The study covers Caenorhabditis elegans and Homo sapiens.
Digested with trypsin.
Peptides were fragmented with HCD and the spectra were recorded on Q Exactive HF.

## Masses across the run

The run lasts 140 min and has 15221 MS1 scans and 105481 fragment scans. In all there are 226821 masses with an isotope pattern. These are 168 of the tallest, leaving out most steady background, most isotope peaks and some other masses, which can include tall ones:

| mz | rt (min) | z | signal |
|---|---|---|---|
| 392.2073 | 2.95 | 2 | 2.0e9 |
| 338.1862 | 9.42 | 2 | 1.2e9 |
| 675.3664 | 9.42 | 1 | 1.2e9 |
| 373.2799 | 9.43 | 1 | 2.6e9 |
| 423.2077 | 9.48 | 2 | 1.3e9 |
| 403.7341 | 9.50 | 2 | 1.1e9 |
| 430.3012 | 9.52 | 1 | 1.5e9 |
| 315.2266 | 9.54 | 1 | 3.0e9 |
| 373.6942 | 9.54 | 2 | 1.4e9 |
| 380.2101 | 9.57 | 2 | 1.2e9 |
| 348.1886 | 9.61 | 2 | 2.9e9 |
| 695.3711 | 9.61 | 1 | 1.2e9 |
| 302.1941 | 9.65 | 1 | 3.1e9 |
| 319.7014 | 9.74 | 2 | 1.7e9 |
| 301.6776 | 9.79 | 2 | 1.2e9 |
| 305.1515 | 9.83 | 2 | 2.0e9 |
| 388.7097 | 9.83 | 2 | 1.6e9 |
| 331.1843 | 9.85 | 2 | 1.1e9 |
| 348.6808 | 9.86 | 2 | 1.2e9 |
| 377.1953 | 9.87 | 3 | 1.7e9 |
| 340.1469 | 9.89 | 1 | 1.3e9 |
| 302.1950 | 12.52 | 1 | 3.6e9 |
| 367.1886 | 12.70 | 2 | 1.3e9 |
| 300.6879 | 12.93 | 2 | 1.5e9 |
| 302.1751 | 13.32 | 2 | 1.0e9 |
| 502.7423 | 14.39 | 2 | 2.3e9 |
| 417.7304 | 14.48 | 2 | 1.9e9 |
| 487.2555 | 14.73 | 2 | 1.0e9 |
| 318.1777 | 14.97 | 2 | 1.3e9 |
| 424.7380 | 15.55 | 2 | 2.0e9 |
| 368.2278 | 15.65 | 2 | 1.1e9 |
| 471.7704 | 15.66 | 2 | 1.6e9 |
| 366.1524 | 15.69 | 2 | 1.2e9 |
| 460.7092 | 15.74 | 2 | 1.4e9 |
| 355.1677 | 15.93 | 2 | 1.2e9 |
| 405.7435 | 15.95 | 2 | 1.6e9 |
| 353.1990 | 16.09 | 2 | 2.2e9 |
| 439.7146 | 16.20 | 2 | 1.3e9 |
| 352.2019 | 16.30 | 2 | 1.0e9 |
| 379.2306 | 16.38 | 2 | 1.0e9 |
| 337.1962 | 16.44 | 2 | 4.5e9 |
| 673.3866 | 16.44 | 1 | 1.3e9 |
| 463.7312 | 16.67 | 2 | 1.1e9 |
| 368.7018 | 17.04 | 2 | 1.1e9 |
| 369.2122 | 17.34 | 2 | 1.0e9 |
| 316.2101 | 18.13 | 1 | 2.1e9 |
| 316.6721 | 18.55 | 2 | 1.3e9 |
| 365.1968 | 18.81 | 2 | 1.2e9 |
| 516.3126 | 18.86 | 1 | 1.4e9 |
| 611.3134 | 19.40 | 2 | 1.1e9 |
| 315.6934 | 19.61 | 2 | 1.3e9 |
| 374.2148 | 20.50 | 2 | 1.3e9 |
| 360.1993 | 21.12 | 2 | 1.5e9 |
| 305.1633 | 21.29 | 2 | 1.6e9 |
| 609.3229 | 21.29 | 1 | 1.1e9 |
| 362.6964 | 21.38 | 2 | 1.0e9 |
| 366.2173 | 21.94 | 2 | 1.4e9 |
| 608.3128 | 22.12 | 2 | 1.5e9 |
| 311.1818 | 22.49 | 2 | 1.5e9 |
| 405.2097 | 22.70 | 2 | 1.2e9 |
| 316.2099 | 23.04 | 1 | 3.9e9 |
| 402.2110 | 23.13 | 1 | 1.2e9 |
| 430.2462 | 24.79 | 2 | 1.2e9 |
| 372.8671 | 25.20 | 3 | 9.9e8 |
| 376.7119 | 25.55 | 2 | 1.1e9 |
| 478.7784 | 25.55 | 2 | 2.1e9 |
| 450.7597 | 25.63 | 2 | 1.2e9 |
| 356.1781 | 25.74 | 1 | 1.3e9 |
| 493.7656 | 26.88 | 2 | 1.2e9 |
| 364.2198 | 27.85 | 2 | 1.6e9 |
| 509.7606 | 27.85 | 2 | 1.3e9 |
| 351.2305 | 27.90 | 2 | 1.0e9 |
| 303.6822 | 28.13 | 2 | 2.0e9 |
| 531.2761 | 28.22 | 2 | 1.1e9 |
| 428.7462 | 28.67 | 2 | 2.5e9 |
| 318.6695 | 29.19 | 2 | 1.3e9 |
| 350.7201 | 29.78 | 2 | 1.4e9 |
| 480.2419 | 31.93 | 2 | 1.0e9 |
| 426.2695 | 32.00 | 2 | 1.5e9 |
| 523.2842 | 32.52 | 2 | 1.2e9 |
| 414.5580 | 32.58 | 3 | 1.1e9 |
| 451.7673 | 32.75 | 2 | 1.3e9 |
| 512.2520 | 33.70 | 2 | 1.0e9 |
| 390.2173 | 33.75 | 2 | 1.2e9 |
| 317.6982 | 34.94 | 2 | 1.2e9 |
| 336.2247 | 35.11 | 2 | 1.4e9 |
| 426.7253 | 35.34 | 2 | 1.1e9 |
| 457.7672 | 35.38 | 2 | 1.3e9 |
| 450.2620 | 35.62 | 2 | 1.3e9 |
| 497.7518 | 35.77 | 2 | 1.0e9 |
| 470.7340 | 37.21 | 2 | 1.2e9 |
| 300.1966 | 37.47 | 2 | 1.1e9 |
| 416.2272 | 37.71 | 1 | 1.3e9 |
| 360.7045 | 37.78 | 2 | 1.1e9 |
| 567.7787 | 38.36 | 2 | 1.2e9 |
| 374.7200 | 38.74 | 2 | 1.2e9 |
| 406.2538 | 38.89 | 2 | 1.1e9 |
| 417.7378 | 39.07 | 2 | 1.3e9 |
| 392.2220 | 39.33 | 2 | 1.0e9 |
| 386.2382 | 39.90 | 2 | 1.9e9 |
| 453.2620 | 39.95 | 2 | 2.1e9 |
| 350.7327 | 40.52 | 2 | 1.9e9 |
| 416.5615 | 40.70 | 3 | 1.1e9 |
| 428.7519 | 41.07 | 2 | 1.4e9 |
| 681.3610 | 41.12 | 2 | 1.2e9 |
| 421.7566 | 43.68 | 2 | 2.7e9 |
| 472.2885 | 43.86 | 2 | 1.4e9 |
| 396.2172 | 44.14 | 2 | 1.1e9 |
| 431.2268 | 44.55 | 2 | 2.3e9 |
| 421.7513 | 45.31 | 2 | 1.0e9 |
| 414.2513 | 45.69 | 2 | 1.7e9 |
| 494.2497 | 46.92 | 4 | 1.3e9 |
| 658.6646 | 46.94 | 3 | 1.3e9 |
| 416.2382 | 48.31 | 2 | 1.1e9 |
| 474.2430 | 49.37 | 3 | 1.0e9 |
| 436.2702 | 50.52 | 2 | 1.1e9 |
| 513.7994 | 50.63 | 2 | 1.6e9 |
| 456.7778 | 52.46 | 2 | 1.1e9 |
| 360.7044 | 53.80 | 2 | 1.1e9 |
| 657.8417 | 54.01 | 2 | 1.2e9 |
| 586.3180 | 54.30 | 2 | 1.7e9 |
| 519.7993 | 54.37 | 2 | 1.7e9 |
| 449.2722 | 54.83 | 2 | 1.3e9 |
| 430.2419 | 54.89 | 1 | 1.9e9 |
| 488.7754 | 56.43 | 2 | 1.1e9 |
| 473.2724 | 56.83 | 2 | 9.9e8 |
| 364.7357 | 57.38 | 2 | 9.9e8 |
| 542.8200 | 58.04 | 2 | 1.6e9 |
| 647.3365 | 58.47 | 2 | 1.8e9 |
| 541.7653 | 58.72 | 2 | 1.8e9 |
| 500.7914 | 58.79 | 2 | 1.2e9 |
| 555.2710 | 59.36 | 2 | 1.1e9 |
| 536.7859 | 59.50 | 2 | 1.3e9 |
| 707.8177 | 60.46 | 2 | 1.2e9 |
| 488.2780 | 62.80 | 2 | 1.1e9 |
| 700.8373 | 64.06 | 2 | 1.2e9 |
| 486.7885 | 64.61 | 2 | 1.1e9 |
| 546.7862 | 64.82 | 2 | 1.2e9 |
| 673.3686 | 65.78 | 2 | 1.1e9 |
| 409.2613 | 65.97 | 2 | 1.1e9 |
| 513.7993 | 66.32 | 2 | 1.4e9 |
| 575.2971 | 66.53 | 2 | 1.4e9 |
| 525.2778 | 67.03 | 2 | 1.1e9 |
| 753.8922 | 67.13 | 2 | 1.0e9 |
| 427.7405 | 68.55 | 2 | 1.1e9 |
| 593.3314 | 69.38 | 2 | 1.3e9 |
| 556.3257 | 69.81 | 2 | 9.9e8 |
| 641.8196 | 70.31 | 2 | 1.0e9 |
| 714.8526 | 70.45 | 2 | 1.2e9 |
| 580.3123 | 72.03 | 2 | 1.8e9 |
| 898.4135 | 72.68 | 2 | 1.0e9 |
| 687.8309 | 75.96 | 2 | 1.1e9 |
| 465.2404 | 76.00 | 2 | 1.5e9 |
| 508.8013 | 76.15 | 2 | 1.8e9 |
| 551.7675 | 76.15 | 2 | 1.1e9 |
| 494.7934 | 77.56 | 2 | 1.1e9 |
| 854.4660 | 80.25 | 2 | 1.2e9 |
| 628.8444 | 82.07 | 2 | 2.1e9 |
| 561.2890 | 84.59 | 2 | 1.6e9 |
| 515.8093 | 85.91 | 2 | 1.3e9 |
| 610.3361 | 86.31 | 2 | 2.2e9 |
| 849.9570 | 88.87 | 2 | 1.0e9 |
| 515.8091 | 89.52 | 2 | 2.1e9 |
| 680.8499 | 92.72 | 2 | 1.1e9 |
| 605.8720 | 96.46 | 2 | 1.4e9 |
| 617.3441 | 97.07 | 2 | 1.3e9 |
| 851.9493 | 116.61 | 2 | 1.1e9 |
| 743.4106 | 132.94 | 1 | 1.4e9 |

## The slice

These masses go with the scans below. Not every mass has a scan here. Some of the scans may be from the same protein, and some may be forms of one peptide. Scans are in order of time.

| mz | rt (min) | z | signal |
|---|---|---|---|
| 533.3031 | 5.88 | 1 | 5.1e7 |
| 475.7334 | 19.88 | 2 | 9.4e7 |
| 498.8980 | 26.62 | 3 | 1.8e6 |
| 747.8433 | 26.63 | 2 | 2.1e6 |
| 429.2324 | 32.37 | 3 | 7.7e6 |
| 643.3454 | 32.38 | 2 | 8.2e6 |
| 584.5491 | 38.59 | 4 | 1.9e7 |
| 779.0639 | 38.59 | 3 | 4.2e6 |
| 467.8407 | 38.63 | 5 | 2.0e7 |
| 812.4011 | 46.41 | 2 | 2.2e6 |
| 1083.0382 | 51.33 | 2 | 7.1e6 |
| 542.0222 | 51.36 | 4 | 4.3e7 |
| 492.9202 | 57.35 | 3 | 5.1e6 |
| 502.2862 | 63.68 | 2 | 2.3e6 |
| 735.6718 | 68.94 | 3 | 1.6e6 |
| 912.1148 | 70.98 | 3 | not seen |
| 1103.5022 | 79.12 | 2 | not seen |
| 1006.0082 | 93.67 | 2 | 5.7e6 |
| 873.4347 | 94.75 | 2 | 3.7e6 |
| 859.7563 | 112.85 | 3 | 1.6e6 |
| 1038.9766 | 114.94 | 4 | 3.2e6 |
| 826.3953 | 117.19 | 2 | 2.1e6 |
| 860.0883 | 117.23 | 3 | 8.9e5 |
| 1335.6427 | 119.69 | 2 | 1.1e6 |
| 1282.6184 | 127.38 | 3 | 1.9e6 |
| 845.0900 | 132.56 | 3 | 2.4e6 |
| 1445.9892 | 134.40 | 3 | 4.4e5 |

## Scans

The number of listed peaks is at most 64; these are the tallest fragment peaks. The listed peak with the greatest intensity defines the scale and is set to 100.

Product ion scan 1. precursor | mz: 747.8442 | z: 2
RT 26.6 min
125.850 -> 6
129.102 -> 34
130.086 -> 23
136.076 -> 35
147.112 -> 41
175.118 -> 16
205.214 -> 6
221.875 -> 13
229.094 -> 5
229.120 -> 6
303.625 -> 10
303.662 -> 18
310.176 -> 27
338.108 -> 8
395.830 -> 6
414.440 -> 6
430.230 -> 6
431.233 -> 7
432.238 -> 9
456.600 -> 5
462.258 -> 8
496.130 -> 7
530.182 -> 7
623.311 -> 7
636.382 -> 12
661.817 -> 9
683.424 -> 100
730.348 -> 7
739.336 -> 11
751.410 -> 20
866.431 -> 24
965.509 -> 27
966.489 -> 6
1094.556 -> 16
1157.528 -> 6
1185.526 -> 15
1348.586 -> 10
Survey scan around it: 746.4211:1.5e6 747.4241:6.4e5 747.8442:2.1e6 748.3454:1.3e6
First choice: GDNNEVDDRGLYK
Probability correct: 99%
Also possible: none close
Protein: Signal peptidase complex catalytic subunit SEC11C (SEC11C, Q9BY50, Homo sapiens)
Peak annotations: y1 at 147.112 | imm. Y at 136.076 | y1-18 at 129.102 | y8 at 965.509 | y2 at 310.176 | y7 at 866.431 | y1-17 at 130.086 | y6 at 751.410 | y9 at 1094.556 | b11 at 1185.526 | y5 at 636.382 | prec-17(2+) at 739.336 | b12 at 1348.586 | y11(2+) at 661.817 | b5 at 530.182 | internal EV at 229.120 | internal NN at 229.094

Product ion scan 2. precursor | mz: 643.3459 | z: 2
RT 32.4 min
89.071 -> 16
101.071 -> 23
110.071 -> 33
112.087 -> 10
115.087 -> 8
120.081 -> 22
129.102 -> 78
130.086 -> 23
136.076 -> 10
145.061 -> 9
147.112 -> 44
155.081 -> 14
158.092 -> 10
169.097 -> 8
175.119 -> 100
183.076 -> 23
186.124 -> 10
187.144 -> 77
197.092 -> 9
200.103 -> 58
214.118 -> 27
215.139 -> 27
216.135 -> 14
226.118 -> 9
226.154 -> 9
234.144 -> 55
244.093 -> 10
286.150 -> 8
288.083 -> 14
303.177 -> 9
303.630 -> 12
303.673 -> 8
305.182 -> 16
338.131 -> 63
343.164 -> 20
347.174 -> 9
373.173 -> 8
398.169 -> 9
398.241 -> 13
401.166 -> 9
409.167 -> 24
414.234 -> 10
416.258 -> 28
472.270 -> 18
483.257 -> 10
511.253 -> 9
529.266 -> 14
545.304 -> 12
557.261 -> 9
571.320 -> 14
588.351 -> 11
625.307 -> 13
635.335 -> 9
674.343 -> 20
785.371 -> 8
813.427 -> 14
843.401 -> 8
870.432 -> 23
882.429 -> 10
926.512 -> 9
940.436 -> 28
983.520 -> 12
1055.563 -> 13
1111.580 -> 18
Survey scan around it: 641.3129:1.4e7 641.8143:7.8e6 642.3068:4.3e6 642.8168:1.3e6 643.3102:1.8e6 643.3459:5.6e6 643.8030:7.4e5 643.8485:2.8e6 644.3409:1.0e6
First choice: VNELREELQR
Probability correct: 99%
Also possible: none close
Protein: Heterogeneous nuclear ribonucleoprotein U-like protein 1 (HNRNPUL1, Q9BUJ2, Homo sapiens)
Peak annotations: y1 at 175.119 | y3 at 416.258 | b2 at 214.118 | imm. Q at 101.071 | b7 at 870.432 | b3 at 343.164 | y5 at 674.343 | b9 at 1111.580 | y7(2+) at 472.270 | y6-17 at 813.427 | y8-17 at 1055.563 | b8 at 983.520 | y4 at 545.304 | y1-17 at 158.092 | a2 at 186.124 | imm. R-17 at 112.087 | b8-18(2+) at 483.257 | y2 at 303.177 | y7-17 at 926.512 | b2-17 at 197.092 | y2-17 at 286.150

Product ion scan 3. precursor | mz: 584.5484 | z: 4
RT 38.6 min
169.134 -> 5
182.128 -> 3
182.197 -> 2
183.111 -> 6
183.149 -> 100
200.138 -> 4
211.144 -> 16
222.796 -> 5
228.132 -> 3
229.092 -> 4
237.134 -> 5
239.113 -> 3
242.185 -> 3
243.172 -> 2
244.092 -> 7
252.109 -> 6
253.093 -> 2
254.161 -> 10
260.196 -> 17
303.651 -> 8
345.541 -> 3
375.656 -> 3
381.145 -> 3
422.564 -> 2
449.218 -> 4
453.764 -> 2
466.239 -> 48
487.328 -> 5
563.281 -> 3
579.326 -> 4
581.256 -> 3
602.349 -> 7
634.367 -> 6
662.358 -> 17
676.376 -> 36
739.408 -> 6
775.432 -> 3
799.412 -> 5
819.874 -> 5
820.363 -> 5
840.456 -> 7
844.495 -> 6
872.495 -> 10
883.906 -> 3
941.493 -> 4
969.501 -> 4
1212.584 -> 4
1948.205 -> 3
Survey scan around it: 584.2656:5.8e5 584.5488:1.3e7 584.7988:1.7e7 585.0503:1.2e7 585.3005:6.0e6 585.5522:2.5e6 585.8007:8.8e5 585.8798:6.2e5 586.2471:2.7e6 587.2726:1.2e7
First choice: PIPRPDPVHNNEETHDQVLK
Probability correct: 99%
Also possible: none close
Protein: Large ribosomal subunit protein mL42 (MRPL42, Q9Y6G3, Homo sapiens)
Peak annotations: a2 at 183.149 | internal PRPD at 466.239 | b6 at 676.376 | internal PRPDPV at 662.358 | y2 at 260.196 | b2 at 211.144 | internal PR at 254.161 | b8 at 872.495 | y7 at 840.456 | y5 at 602.349 | internal NE at 244.092 | internal HN at 252.109 | y6 at 739.408 | y4 at 487.328 | internal VH at 237.134 | internal NN at 229.092 | internal QV-28 at 200.138 | y10 at 1212.584 | y8 at 969.501 | internal QV at 228.132 | y2-18 at 242.185 | internal TH at 239.113 | internal HD at 253.093 | y2-17 at 243.172

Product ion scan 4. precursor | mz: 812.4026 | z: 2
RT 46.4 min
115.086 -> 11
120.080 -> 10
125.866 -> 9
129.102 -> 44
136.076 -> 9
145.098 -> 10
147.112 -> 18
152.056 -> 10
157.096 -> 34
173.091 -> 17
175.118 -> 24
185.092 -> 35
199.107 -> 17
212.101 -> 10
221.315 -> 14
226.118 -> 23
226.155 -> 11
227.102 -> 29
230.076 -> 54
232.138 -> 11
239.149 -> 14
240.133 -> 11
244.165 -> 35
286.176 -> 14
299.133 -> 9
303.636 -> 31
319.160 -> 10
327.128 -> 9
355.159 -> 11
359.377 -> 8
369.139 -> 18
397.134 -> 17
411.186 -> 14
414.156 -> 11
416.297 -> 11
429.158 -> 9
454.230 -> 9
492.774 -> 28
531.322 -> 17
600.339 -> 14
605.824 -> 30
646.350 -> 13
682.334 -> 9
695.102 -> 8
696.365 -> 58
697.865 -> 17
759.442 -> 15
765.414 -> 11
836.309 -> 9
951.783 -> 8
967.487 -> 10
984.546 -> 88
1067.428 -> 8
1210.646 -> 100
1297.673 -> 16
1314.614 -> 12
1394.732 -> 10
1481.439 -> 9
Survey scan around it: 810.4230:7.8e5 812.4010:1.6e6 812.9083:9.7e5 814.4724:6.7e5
First choice: DNPSPEPQLDDIKR
Probability correct: 99%
Also possible: none close
Protein: ELL-associated factor 1 (EAF1, Q96JC9, Homo sapiens)
Peak annotations: y10 at 1210.646 | y8 at 984.546 | b2 at 230.076 | internal PS at 185.092 | internal PS-28 at 157.096 | y10(2+) at 605.824 | internal PE at 227.102 | y8(2+) at 492.774 | y1 at 175.118 | internal PQ at 226.118 | y12(2+) at 697.865 | b4-17 at 397.134 | internal PE-28 at 199.107 | y4 at 531.322 | y11 at 1297.673 | y6 at 759.442 | internal PSPE at 411.186 | y5 at 646.350 | b4 at 414.156 | internal EPQ at 355.159 | y3 at 416.297 | y12 at 1394.732 | internal NP at 212.101 | a3 at 299.133 | b3 at 327.128 | internal PQLDDI at 682.334 | internal PQLD at 454.230

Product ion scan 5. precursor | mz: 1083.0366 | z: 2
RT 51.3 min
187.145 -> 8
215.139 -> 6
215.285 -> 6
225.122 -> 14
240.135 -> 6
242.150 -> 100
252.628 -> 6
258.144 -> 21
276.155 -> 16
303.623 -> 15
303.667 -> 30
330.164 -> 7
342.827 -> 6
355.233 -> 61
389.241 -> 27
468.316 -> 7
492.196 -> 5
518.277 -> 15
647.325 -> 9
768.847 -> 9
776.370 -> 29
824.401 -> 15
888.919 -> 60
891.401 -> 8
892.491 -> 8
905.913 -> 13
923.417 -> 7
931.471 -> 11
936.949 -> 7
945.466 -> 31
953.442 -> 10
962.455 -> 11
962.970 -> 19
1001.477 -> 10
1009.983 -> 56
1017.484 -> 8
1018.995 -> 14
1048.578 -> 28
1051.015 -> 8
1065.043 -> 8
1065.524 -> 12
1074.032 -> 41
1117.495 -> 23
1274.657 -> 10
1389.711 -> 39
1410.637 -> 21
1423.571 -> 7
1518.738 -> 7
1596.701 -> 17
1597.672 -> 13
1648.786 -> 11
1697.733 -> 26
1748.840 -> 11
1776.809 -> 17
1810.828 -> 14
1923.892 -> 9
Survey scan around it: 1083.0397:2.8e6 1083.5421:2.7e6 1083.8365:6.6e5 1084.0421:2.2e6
First choice: LQLLTGEHRPEDEEELEK
Probability correct: 99%
Also possible: none close
Protein: Metaxin-1 (MTX1, Q13505, Homo sapiens)
Peak annotations: b2 at 242.150 | b3 at 355.233 | b15(2+) at 888.919 | b17(2+) at 1009.983 | prec-18(2+) at 1074.032 | b12 at 1389.711 | b16(2+) at 945.466 | y6 at 776.370 | b9 at 1048.578 | y3 at 389.241 | y14 at 1697.733 | y9 at 1117.495 | y11 at 1410.637 | y2-18 at 258.144 | b15 at 1776.809 | y13 at 1596.701 | y2 at 276.155 | b14(2+) at 824.401 | y4 at 518.277 | y15 at 1810.828 | b2-17 at 225.122 | y15(2+) at 905.913 | y16(2+) at 962.455 | a15 at 1748.840 | b17-17(2+) at 1001.477 | y5 at 647.325 | y16 at 1923.892 | b8 at 892.491 | y17-18(2+) at 1017.484 | internal LT-28 at 187.145 | y7 at 891.401 | b4 at 468.316 | b13 at 1518.738 | b16-17(2+) at 936.949 | internal LT at 215.139

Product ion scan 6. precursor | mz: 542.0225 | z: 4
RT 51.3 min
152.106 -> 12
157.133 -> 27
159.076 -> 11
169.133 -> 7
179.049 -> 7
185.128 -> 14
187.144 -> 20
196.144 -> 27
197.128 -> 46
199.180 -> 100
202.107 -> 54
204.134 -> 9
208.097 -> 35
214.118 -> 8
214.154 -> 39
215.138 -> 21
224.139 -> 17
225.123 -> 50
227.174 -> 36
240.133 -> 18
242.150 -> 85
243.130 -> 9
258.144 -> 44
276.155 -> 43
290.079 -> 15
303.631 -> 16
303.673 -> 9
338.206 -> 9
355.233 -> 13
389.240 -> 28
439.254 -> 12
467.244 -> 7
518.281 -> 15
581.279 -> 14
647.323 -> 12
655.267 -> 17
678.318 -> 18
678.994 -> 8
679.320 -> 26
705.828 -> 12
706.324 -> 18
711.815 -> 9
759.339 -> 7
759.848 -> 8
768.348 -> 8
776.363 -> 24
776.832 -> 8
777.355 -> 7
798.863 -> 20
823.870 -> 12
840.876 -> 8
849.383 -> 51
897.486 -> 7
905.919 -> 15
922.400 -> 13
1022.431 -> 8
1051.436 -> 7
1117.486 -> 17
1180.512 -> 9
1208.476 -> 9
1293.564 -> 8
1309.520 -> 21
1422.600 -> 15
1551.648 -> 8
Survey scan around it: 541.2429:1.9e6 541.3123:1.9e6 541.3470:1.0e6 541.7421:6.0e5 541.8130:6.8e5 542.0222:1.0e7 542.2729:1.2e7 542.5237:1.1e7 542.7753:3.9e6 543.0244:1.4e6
Same neutral mass as scan 5, at another charge and at about the same time. Shared peaks include scan 5's b3, y2, y3, y4, y5, y6, y9 and y15(2+).
First choice: LQLLTGEHRPEDEEELEK
Probability correct: 99%
Also possible: none close
Protein: Metaxin-1 (MTX1, Q13505, Homo sapiens)
Peak annotations: b2 at 242.150 | y14(2+) at 849.383 | b2-17 at 225.123 | y2-18 at 258.144 | y2 at 276.155 | a2 at 214.154 | y3 at 389.240 | y6 at 776.363 | y13(2+) at 798.863 | y11(2+) isotope at 706.324 | y9 at 1117.486 | b2-18 at 224.139 | y4 at 518.281 | y15(2+) at 905.919 | b3 at 355.233 | y5 at 647.323 | y11(2+) at 705.828 | b3-17 at 338.206 | y14-17(2+) at 840.876 | y6-17 at 759.339

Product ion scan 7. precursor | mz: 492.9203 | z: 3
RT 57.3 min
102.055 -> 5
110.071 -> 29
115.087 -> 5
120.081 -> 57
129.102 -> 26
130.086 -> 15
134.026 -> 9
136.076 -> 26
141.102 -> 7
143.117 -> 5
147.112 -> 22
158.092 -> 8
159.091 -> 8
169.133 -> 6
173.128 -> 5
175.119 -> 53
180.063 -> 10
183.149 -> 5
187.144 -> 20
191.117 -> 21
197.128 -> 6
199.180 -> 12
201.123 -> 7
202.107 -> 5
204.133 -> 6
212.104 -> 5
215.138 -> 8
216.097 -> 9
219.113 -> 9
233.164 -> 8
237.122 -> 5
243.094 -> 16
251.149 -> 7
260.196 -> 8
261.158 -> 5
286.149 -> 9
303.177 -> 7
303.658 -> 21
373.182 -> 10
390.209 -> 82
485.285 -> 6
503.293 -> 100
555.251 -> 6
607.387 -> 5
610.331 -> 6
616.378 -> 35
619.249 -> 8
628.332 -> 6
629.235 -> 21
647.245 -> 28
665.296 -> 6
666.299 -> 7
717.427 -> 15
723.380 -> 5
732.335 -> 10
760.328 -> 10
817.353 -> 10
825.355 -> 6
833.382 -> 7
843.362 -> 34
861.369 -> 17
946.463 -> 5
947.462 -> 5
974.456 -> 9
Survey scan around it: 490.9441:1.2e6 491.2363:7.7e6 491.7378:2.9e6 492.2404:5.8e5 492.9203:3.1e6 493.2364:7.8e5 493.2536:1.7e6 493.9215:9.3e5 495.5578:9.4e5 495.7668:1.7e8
First choice: no reliable match

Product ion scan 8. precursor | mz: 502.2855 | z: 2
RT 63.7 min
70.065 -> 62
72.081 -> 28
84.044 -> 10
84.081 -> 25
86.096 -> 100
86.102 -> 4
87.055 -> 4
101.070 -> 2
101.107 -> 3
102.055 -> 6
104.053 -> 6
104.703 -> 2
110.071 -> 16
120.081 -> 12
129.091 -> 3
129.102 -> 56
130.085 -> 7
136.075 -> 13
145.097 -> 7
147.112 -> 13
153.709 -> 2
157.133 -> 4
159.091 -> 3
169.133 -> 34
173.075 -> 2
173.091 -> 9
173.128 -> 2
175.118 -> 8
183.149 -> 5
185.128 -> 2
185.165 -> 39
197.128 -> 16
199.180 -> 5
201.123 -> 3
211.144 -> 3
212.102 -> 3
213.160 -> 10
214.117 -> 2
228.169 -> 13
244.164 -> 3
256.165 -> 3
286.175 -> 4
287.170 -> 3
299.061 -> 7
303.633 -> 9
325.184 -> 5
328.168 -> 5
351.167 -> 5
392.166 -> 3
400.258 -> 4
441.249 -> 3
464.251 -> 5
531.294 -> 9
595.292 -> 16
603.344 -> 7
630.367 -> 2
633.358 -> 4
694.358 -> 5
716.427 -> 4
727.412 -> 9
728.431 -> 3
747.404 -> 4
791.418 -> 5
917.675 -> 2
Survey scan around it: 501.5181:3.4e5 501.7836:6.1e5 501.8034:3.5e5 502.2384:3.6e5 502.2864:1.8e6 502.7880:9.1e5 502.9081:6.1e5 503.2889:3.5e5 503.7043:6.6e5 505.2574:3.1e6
First choice: VIPVMLM(ox)GK
Probability correct: 99%
Also possible: none close
Protein: Adenosine 3'-phospho 5'-phosphosulfate transporter 1 (SLC35B2, Q8TB61, Homo sapiens)
Peak annotations: imm. L/I at 86.096 | imm. P at 70.065 | y1-18 at 129.102 | a2 at 185.165 | internal PV-28 at 169.133 | imm. V at 72.081 | imm. K-17 at 84.081 | internal PV at 197.128 | y5 at 595.292 | y1 at 147.112 | b2 at 213.160 | y5-64 at 531.294 | y7-64 at 727.412 | y1-17 at 130.085 | imm. M at 104.053 | y3 at 351.167 | y7 at 791.418 | internal PVM at 328.168 | internal IP-28 at 183.149 | y4 at 464.251 | y6 at 694.358 | internal MLM(ox) at 392.166 | internal IPVM at 441.249 | internal IP at 211.144 | imm. K at 101.107 | y3-64 at 287.170

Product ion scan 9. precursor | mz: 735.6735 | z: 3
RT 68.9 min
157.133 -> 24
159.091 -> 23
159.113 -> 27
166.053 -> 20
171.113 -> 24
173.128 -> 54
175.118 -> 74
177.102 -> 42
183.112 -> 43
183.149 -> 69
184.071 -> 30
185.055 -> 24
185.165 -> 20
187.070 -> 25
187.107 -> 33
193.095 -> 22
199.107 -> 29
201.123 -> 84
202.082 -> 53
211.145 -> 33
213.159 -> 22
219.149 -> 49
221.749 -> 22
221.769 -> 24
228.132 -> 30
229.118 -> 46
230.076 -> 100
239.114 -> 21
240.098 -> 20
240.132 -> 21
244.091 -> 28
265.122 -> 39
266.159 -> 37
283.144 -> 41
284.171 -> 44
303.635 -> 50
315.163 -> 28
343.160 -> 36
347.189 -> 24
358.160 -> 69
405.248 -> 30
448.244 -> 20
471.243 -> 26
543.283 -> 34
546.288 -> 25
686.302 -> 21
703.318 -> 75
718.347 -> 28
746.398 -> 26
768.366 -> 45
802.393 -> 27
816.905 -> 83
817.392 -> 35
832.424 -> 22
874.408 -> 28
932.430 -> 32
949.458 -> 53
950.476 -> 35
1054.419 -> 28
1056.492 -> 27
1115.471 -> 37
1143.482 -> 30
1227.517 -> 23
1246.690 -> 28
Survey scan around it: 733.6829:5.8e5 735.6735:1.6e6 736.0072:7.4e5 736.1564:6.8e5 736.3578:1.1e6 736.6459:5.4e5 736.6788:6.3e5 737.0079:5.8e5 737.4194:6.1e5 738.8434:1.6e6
First choice: NDLDDPERGMIFVC(cam)SATHK
Probability correct: 99%
Also possible: none close
Protein: Splicing factor 3B subunit 3 (SF3B3, Q15393, Homo sapiens)
Peak annotations: b2 at 230.076 | y14(2+) at 816.905 | y6 at 703.318 | y8 at 949.458 | a2 at 202.082 | y13(2+) at 768.366 | y2 at 284.171 | y2-18 at 266.159 | a10 at 1115.471 | b3 at 343.160 | y5 at 543.283 | y8-17 at 932.430 | b10 at 1143.482 | a3 at 315.163 | y15(2+) at 874.408 | y7 at 802.393 | y6-17 at 686.302

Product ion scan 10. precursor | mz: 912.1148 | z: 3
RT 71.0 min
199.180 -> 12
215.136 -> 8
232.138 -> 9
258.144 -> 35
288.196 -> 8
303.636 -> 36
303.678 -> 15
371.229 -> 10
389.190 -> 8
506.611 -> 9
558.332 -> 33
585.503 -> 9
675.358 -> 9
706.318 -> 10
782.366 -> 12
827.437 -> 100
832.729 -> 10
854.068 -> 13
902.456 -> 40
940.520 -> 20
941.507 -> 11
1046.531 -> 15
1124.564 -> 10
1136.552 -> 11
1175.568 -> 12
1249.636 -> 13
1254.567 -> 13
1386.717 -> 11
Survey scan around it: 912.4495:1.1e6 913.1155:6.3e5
First choice: SGLLGQM(ox)NNPSTNGVNGHLPGDALAAGR
Probability correct: 90%
Also possible: none close
Protein: Mediator of RNA polymerase II transcription subunit 4 (MED4, Q9NPJ6, Homo sapiens)
Peak annotations: y9 at 827.437 | y19(2+) at 902.456 | b3 at 258.144 | y6 at 558.332 | y10 at 940.520 | y15-18 at 1386.717 | b4 at 371.229 | y2 at 232.138

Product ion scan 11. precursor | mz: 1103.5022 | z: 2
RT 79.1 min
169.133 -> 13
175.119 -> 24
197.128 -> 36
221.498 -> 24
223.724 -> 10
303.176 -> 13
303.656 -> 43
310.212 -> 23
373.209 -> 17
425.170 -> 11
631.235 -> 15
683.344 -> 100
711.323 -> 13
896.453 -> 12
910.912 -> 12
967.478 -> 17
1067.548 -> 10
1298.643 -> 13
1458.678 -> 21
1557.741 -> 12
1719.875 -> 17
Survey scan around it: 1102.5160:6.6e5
First choice: EM(ox)SADVVC(cam)MSLANVPPGEQR
Probability correct: 90%
Also possible: none close
Protein: Splicing factor 3B subunit 3 (SF3B3, Q15393, Homo sapiens)
Peak annotations: y6 at 683.344 | internal VP at 197.128 | y1 at 175.119 | y13 at 1458.678 | b6-18 at 631.235 | y12 at 1298.643 | y2 at 303.176 | internal VP-28 at 169.133 | y14 at 1557.741 | y8 at 896.453

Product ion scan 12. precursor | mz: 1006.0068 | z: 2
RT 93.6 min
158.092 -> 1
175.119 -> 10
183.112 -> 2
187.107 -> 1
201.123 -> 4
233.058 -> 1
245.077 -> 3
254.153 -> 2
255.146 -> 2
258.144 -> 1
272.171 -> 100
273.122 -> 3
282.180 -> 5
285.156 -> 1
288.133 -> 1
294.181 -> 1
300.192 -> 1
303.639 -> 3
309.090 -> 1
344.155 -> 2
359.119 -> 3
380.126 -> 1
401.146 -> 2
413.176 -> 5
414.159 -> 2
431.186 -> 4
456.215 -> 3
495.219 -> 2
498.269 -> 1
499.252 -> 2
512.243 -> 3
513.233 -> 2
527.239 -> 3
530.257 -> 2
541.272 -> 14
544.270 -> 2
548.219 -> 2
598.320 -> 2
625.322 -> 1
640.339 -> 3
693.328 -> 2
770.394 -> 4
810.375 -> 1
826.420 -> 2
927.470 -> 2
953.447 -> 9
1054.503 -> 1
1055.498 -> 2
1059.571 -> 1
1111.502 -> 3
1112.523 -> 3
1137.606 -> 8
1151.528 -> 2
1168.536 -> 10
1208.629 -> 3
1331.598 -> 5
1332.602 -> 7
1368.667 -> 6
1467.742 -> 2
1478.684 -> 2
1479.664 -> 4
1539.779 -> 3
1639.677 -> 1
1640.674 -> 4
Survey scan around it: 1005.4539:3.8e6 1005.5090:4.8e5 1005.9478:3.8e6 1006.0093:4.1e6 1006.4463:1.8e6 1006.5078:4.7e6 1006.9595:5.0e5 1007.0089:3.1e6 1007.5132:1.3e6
First choice: ISASNAVC(cam)APLTWVPGDPR
Probability correct: 99%
Also possible: none close
Protein: Mediator of RNA polymerase II transcription subunit 4 (MED4, Q9NPJ6, Homo sapiens)
Peak annotations: y2 at 272.171 | y5 at 541.272 | y1 at 175.119 | b10-18 at 953.447 | y10 at 1137.606 | y12 at 1368.667 | internal APL at 282.180 | b2 at 201.123 | y6 at 640.339 | y11 at 1208.629 | b6-17 at 527.239 | b6 at 544.270 | b2-18 at 183.112 | y2-17 at 255.146 | y13 at 1467.742 | y7 at 826.420 | b3-18 at 254.153 | y8 at 927.470 | internal ASNA at 344.155 | y1-17 at 158.092 | internal TW at 288.133 | internal PLTW at 498.269 | internal NAV at 285.156

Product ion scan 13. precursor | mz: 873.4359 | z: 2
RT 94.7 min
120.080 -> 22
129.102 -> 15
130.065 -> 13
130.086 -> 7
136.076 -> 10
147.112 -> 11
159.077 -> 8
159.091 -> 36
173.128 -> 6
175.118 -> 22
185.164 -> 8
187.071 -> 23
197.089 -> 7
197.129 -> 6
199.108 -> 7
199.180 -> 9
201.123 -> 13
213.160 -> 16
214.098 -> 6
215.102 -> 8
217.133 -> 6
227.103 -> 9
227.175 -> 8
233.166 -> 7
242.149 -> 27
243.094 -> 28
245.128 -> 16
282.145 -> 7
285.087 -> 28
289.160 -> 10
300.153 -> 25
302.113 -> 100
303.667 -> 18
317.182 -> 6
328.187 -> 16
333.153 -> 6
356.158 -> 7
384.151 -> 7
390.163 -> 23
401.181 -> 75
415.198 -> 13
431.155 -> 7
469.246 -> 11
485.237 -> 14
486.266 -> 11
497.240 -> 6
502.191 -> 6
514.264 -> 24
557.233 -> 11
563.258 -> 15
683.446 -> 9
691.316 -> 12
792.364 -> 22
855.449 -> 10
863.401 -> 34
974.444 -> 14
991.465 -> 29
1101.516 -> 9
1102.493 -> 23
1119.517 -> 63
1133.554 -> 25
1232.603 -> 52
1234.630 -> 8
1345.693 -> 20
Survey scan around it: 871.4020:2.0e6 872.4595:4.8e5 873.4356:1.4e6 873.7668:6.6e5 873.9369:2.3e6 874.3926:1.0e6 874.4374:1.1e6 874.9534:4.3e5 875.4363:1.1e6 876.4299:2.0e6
First choice: WDVLIQQATQC(cam)LN(deam)R
Probability correct: 70%
Also possible: WDVLIQQATQ(deam)C(cam)LNR [10%]
Protein: Heterogeneous nuclear ribonucleoprotein U-like protein 1 (HNRNPUL1, Q9BUJ2, Homo sapiens), if the peptide is right
Peak annotations, assuming the first: b2 at 302.113 | b3 at 401.181 | y9 at 1119.517 | y10 at 1232.603 | imm. W at 159.091 | y7 at 863.401 | y8 at 991.465 | internal IQ at 242.149 | b4 at 514.264 | y9-17 at 1102.493 | y6 at 792.364 | y1 at 175.118 | y11 at 1345.693 | internal VL at 213.160 | internal DVL at 328.187 | y4 at 563.258 | y5 at 691.316 | a4 at 486.266 | internal LI-28 at 199.180 | y9-18 at 1101.516 | internal VL-28 at 185.164 | internal LI at 227.175 | internal DV at 215.102

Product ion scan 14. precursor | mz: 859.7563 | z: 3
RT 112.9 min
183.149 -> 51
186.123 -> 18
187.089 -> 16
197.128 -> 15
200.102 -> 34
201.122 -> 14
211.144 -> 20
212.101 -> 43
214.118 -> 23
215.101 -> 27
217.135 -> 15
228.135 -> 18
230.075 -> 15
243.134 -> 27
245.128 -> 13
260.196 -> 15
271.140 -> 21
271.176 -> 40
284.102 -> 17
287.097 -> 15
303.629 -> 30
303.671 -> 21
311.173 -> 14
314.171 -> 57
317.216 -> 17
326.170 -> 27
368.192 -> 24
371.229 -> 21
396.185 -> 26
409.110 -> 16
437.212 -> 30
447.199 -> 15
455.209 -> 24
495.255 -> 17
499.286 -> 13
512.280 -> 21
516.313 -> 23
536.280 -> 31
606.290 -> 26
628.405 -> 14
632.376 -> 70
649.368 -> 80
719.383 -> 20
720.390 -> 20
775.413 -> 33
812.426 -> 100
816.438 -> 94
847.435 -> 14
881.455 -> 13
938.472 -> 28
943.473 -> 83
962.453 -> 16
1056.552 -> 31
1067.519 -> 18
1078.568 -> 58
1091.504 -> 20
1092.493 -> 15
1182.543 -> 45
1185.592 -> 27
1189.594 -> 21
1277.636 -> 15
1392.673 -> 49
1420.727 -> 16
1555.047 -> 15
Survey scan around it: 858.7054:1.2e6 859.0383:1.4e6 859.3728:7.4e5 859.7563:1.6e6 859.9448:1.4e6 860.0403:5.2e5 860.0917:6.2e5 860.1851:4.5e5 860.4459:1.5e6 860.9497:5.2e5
First choice: HGLEVIYMIEPIDEYC(cam)VQQLK
Probability correct: 90%
Also possible: none close
Protein: Heat shock protein HSP 90-alpha (HSP90AA1, P07900, Homo sapiens)
Peak annotations: b7 at 812.426 | b8 at 943.473 | b6 at 649.368 | y11 at 1392.673 | y9 at 1182.543 | y6 at 775.413 | b9 at 1056.552 | b5 at 536.280 | b4 at 437.212 | y7 at 938.472 | b10 at 1185.592 | internal PID at 326.170 | internal EPID at 455.209 | y4 at 516.313 | y3-17 at 371.229 | y8 at 1067.519 | y10-18 at 1277.636 | y2 at 260.196 | y4-17 at 499.286

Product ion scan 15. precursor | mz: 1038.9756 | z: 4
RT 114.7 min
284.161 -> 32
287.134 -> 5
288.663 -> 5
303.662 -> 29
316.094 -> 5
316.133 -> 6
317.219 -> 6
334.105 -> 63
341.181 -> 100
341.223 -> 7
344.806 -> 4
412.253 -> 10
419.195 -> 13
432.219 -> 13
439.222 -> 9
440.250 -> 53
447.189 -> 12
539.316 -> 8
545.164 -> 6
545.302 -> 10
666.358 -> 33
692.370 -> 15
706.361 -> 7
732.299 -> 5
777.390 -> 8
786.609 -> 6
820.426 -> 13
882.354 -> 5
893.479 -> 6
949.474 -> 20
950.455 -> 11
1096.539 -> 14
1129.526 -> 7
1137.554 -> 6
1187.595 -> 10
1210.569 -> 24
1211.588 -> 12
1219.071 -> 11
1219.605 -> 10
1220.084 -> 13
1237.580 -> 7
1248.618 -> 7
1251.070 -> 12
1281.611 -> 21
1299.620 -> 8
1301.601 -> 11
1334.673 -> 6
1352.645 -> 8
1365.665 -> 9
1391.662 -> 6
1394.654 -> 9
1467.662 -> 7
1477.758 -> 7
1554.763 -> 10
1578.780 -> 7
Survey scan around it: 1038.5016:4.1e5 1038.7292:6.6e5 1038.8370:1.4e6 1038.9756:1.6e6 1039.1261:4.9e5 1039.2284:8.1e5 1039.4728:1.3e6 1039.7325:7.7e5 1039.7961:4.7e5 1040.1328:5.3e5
First choice: none found

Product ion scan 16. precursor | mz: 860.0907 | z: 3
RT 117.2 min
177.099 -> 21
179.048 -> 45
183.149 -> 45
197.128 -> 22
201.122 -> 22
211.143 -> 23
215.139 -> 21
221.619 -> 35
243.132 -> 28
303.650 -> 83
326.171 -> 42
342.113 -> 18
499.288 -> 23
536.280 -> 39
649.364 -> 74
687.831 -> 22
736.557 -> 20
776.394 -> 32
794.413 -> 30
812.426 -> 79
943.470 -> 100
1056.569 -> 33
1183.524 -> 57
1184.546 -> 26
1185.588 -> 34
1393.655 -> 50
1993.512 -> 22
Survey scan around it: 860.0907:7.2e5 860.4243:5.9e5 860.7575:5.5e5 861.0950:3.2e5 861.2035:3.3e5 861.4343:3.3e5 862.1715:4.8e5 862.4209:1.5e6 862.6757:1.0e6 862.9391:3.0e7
Against scan 14, this peptide measures about 1.00 Da heavier. Recurring here: that scan's b5, b6, b7, b8 and b10. Shifted by that mass: that scan's y9 to 1183.524, y11 to 1393.655.
First choice: HGLEVIYMIEPIDEYC(cam)VQ(deam)QLK
Probability correct: 55%
Also possible: HGLEVIYMIEPIDEYC(cam)VQQ(deam)LK [35%]
Protein: Heat shock protein HSP 90-alpha (HSP90AA1, P07900, Homo sapiens)
Peak annotations, assuming the first: b8 at 943.470 | b7 at 812.426 | b6 at 649.364 | y9 at 1183.524 | y11 at 1393.655 | internal PI-28 at 183.149 | internal PID at 326.171 | b5 at 536.280 | b10 at 1185.588 | y6 at 776.394 | b7-18 at 794.413 | internal LE at 243.132 | y4-18 at 499.288 | internal PI at 211.143 | internal LE-28 at 215.139

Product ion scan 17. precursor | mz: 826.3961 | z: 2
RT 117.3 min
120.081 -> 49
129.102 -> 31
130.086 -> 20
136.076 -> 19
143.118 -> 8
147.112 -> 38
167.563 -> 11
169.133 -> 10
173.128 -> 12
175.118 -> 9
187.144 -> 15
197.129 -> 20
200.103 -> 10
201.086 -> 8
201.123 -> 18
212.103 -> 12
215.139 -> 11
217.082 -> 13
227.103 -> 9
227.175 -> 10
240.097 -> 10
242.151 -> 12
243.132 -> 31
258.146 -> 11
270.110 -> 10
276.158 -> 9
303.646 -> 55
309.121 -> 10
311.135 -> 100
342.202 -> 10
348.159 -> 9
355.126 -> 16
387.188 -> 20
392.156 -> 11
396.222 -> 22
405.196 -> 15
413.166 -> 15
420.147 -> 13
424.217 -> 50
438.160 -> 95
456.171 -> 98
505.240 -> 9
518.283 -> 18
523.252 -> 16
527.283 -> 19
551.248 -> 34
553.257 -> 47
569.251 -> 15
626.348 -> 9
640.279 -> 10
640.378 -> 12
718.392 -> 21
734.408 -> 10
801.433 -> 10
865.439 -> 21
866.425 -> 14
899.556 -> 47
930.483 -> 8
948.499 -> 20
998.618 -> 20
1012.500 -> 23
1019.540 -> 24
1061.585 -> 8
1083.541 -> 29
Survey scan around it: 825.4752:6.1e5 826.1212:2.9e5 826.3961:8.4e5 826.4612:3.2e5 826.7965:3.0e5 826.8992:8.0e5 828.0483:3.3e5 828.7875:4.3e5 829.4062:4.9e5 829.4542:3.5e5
First choice: (pyro)-QGADTLAFM(ox)SLLEEK
Probability correct: 99%
Also possible: none close
Protein: Metaxin-1 (MTX1, Q13505, Homo sapiens)
Peak annotations: b5 at 456.171 | b5-18 at 438.160 | y7-18(2+) at 424.217 | imm. F at 120.081 | y1 at 147.112 | b6-18 at 551.248 | y1-18 at 129.102 | internal LE at 243.132 | y9 at 1083.541 | y9-64 at 1019.540 | y8 at 1012.500 | y7 at 865.439 | y6 at 718.392 | y3-18 at 387.188 | y1-17 at 130.086 | internal TL-18 at 197.129 | y8-64 at 948.499 | internal SL at 201.123 | y4 at 518.283 | b4 at 355.126 | y3 at 405.196 | b6 at 569.251 | internal TL-28 at 187.144 | internal DT at 217.082 | internal SL-28 at 173.128 | a3 at 212.103 | y2-18 at 258.146 | internal TL at 215.139 | y7-64 at 801.433 | b3 at 240.097 | internal LL at 227.175 | internal M(ox)SL at 348.159 | y2 at 276.158

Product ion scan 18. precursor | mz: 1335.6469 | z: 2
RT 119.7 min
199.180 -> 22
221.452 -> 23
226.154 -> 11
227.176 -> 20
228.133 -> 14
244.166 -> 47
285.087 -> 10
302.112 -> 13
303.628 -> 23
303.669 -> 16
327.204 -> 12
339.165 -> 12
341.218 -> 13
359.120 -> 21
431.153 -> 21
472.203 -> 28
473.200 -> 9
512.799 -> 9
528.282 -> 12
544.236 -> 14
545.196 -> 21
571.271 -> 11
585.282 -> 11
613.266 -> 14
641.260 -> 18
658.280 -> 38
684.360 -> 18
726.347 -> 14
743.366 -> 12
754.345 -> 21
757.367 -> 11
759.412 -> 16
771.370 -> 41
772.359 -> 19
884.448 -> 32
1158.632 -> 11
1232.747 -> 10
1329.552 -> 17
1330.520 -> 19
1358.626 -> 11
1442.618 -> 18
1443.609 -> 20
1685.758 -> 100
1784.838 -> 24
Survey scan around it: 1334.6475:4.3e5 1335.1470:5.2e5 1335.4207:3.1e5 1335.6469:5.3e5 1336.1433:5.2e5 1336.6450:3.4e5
First choice: ILNEDGSPNLDFKPEDQPHFDIK with an M+2 precursor
Probability correct: 40%
Also possible: none close
Protein: Neudesin (NENF, Q9UMX5, Homo sapiens), if the peptide is right
Peak annotations: y7 at 884.448 | b16 at 1784.838 | a2 at 199.180 | b2 at 227.176 | b3 at 341.218 | b5 at 585.282

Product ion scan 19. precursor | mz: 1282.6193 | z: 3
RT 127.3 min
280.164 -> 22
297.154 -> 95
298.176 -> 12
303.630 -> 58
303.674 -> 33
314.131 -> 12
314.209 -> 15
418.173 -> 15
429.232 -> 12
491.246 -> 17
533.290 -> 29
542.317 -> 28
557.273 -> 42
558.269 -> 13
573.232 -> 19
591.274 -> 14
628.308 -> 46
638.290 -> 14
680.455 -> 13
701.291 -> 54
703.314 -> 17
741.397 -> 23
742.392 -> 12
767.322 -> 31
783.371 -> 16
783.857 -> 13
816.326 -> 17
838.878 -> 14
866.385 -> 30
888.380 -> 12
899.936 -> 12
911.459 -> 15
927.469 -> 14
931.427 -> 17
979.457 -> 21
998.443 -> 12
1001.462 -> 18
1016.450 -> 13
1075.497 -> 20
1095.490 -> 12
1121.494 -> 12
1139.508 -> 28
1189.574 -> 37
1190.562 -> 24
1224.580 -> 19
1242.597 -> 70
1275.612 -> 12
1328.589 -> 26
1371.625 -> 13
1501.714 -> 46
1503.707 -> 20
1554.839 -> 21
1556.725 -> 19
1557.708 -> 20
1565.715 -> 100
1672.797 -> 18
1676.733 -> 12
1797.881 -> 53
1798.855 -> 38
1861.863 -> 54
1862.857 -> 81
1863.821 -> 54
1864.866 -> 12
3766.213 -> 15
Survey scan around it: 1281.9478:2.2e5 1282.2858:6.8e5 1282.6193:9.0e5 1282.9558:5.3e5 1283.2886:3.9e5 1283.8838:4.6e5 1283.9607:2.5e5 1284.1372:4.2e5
First choice: IISLDPSDC(cam)LQPLSMQALPAQPESLC(cam)IVEM(ox)GGTEK with an M+2 precursor
Probability correct: 90%
Also possible: none close
Protein: Splicing factor 3B subunit 3 (SF3B3, Q15393, Homo sapiens)
Peak annotations: y14 at 1565.715 | internal PAQ at 297.154 | y17 isotope at 1862.857 | b11 at 1242.597 | y17 at 1861.863 | internal PSDC(cam)LQ at 701.291 | y14-64 at 1501.714 | internal PLSMQA at 628.308 | internal PLSMQ at 557.273 | b16 at 1798.855 | y7 at 767.322 | y8 at 866.385 | b5 at 542.317 | y10 at 1139.508 | internal PLS-18 at 280.164 | y9 at 979.457 | internal PSDC(cam)L at 573.232 | b11-18 at 1224.580 | b9 at 1001.462 | y5 at 491.246 | y17(2+) at 931.427 | y14(2+) at 783.371 | b3 at 314.209 | internal SMQA at 418.173 | y15-17(2+) at 838.878 | y6 at 638.290 | y15-17 at 1676.733 | y10-18 at 1121.494 | internal ISLD at 429.232 | internal PES at 314.131 | internal PLS at 298.176

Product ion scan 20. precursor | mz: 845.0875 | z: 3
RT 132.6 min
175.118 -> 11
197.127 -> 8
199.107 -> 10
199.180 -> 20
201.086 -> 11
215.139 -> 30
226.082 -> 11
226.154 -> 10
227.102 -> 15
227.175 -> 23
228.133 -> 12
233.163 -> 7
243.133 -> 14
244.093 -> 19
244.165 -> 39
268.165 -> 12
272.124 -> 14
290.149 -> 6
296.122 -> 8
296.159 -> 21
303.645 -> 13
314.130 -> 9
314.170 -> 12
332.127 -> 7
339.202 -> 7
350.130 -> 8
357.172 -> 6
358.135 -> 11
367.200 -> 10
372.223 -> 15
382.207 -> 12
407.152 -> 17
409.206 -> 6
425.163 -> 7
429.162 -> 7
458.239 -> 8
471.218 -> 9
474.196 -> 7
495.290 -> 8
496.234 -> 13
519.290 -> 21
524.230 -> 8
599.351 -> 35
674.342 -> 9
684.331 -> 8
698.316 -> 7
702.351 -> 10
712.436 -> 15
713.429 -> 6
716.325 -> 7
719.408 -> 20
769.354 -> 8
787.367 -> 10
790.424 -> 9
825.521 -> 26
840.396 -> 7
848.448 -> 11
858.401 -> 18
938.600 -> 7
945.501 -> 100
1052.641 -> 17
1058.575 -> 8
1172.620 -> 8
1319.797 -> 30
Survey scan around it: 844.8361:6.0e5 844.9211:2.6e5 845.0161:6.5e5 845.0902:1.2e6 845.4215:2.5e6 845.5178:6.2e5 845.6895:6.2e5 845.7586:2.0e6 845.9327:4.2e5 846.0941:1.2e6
First choice: ELAAEMAAAFLNENLPESIFGAPK
Probability correct: 99%
Also possible: none close
Protein: Splicing factor 3B subunit 3 (SF3B3, Q15393, Homo sapiens)
Peak annotations: y9 at 945.501 | y2 at 244.165 | a2 at 215.139 | b3-18 at 296.159 | y5 at 519.290 | y7 at 719.408 | internal NE at 244.093 | b9 at 858.401 | y4 at 372.223 | internal PE at 227.102 | internal AAE at 272.124 | b2 at 243.133 | b5-18 at 496.234 | b3 at 314.170 | internal LN at 228.133 | internal NE-18 at 226.082 | y8 at 848.448 | internal NEN at 358.135 | internal AE at 201.086 | b8 at 787.367 | b4-18 at 367.200 | internal PE-28 at 199.107 | y2-18 at 226.154 | internal LNEN at 471.218 | y11 at 1172.620 | y10 at 1058.575 | b8-18 at 769.354 | b7-18 at 698.316 | b9-18 at 840.396 | b7 at 716.325 | internal AEM at 332.127 | internal AAF at 290.149

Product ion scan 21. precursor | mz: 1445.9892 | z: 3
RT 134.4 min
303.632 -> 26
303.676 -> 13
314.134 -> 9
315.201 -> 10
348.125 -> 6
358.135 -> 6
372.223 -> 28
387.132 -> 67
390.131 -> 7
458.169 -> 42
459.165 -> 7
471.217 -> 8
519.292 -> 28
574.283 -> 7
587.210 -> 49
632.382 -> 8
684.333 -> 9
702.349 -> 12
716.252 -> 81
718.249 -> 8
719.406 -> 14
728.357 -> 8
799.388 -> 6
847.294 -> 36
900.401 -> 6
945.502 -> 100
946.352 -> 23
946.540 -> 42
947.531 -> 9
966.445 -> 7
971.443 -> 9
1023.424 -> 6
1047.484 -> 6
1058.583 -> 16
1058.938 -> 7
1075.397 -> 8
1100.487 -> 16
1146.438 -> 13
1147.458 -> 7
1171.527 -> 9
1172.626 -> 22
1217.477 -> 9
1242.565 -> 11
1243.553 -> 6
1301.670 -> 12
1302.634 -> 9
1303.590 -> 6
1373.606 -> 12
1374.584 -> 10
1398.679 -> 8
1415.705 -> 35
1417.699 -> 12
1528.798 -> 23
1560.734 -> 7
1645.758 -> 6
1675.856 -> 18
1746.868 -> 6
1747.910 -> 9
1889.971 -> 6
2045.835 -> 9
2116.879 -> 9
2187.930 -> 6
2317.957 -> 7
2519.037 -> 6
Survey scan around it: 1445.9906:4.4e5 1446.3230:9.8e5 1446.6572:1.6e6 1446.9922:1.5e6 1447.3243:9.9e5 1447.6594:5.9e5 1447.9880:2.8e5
Relative to scan 20, the neutral mass is about 1802.71 Da heavier. Recurring here: that scan's y4, y5, y7, y9, y10 and y11. Shifted by that mass: that scan's b2 to 2045.835 (b18 here), b3 to 2116.879 (b19 here), b7 to 2519.037 (b23 here).
First choice: (pyro)-QQM(ox)AEEMVEAAGEDERELAAEMAAAFLNENLPESIFGAPK
Probability correct: 99%
Also possible: none close
Protein: Splicing factor 3B subunit 3 (SF3B3, Q15393, Homo sapiens)
Peak annotations: y9 at 945.502 | b6 at 716.252 | b3 at 387.132 | b5 at 587.210 | b4 at 458.169 | b7 at 847.294 | y13 at 1415.705 | y5 at 519.292 | y4 at 372.223 | y14 at 1528.798 | b8 at 946.352 | y11 at 1172.626 | y15 at 1675.856 | y10 at 1058.583 | y7 at 719.406 | b10 at 1146.438 | y12 at 1301.670 | y3 at 315.201 | b19 at 2116.879 | b11 at 1217.477 | b18 at 2045.835 | internal PES at 314.134 | y6 at 632.382 | b9 at 1075.397 | y13-17 at 1398.679 | internal LNEN at 471.217 | internal EEM at 390.131 | b19(2+) at 1058.938 | internal PESIF at 574.283 | b20 at 2187.930 | internal NEN at 358.135 | b18(2+) at 1023.424 | b23 at 2519.037

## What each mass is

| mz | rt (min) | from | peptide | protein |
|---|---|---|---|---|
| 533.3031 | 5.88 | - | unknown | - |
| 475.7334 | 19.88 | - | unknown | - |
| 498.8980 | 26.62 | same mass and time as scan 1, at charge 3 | GDNNEVDDRGLYK | SEC11C |
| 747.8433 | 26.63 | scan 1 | GDNNEVDDRGLYK | SEC11C |
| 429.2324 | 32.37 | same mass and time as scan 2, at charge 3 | VNELREELQR | HNRNPUL1 |
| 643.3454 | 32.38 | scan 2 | VNELREELQR | HNRNPUL1 |
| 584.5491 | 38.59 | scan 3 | PIPRPDPVHNNEETHDQVLK | MRPL42 |
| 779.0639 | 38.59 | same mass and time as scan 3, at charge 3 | PIPRPDPVHNNEETHDQVLK | MRPL42 |
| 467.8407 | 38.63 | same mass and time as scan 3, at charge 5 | PIPRPDPVHNNEETHDQVLK | MRPL42 |
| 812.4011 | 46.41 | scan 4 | DNPSPEPQLDDIKR | EAF1 |
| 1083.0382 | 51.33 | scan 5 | LQLLTGEHRPEDEEELEK | MTX1 |
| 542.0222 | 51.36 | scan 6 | LQLLTGEHRPEDEEELEK | MTX1 |
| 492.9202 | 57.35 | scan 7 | unknown | - |
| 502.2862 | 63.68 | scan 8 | VIPVMLM(ox)GK | SLC35B2 |
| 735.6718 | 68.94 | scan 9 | NDLDDPERGMIFVC(cam)SATHK | SF3B3 |
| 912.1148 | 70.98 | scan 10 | SGLLGQM(ox)NNPSTNGVNGHLPGDALAAGR | MED4 |
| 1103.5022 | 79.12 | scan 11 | EM(ox)SADVVC(cam)MSLANVPPGEQR | SF3B3 |
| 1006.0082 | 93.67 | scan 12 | ISASNAVC(cam)APLTWVPGDPR | MED4 |
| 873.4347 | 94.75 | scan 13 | WDVLIQQATQC(cam)LN(deam)R (uncertain) | HNRNPUL1, if the peptide is right |
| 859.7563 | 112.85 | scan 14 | HGLEVIYMIEPIDEYC(cam)VQQLK | HSP90AA1 |
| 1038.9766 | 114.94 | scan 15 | unknown | - |
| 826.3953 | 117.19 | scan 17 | (pyro)-QGADTLAFM(ox)SLLEEK | MTX1 |
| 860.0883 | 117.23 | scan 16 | HGLEVIYMIEPIDEYC(cam)VQ(deam)QLK (site uncertain) | HSP90AA1 |
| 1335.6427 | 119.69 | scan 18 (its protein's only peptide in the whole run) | ILNEDGSPNLDFKPEDQPHFDIK with an M+2 precursor (only a guess) | NENF, if the peptide is right (rests on one peptide) |
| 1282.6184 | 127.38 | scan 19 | IISLDPSDC(cam)LQPLSMQALPAQPESLC(cam)IVEM(ox)GGTEK with an M+2 precursor | SF3B3 |
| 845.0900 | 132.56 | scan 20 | ELAAEMAAAFLNENLPESIFGAPK | SF3B3 |
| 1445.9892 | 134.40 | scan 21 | (pyro)-QQM(ox)AEEMVEAAGEDERELAAEMAAAFLNENLPESIFGAPK | SF3B3 |

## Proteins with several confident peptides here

- Scans 5, 6 and 17: 2 peptides of Metaxin-1 (MTX1, Q13505, Homo sapiens). These scans cover residues 238-252 and 300-317 of its 466 residues.
- Scans 9, 11, 19, 20 and 21: 5 peptides of Splicing factor 3B subunit 3 (SF3B3, Q15393, Homo sapiens). These scans cover residues 276-294, 582-601, 616-650 and 817-856 of its 1217 residues.
- Scans 10 and 12: 2 peptides of Mediator of RNA polymerase II transcription subunit 4 (MED4, Q9NPJ6, Homo sapiens). These scans cover residues 155-173 and 184-211 of its 270 residues.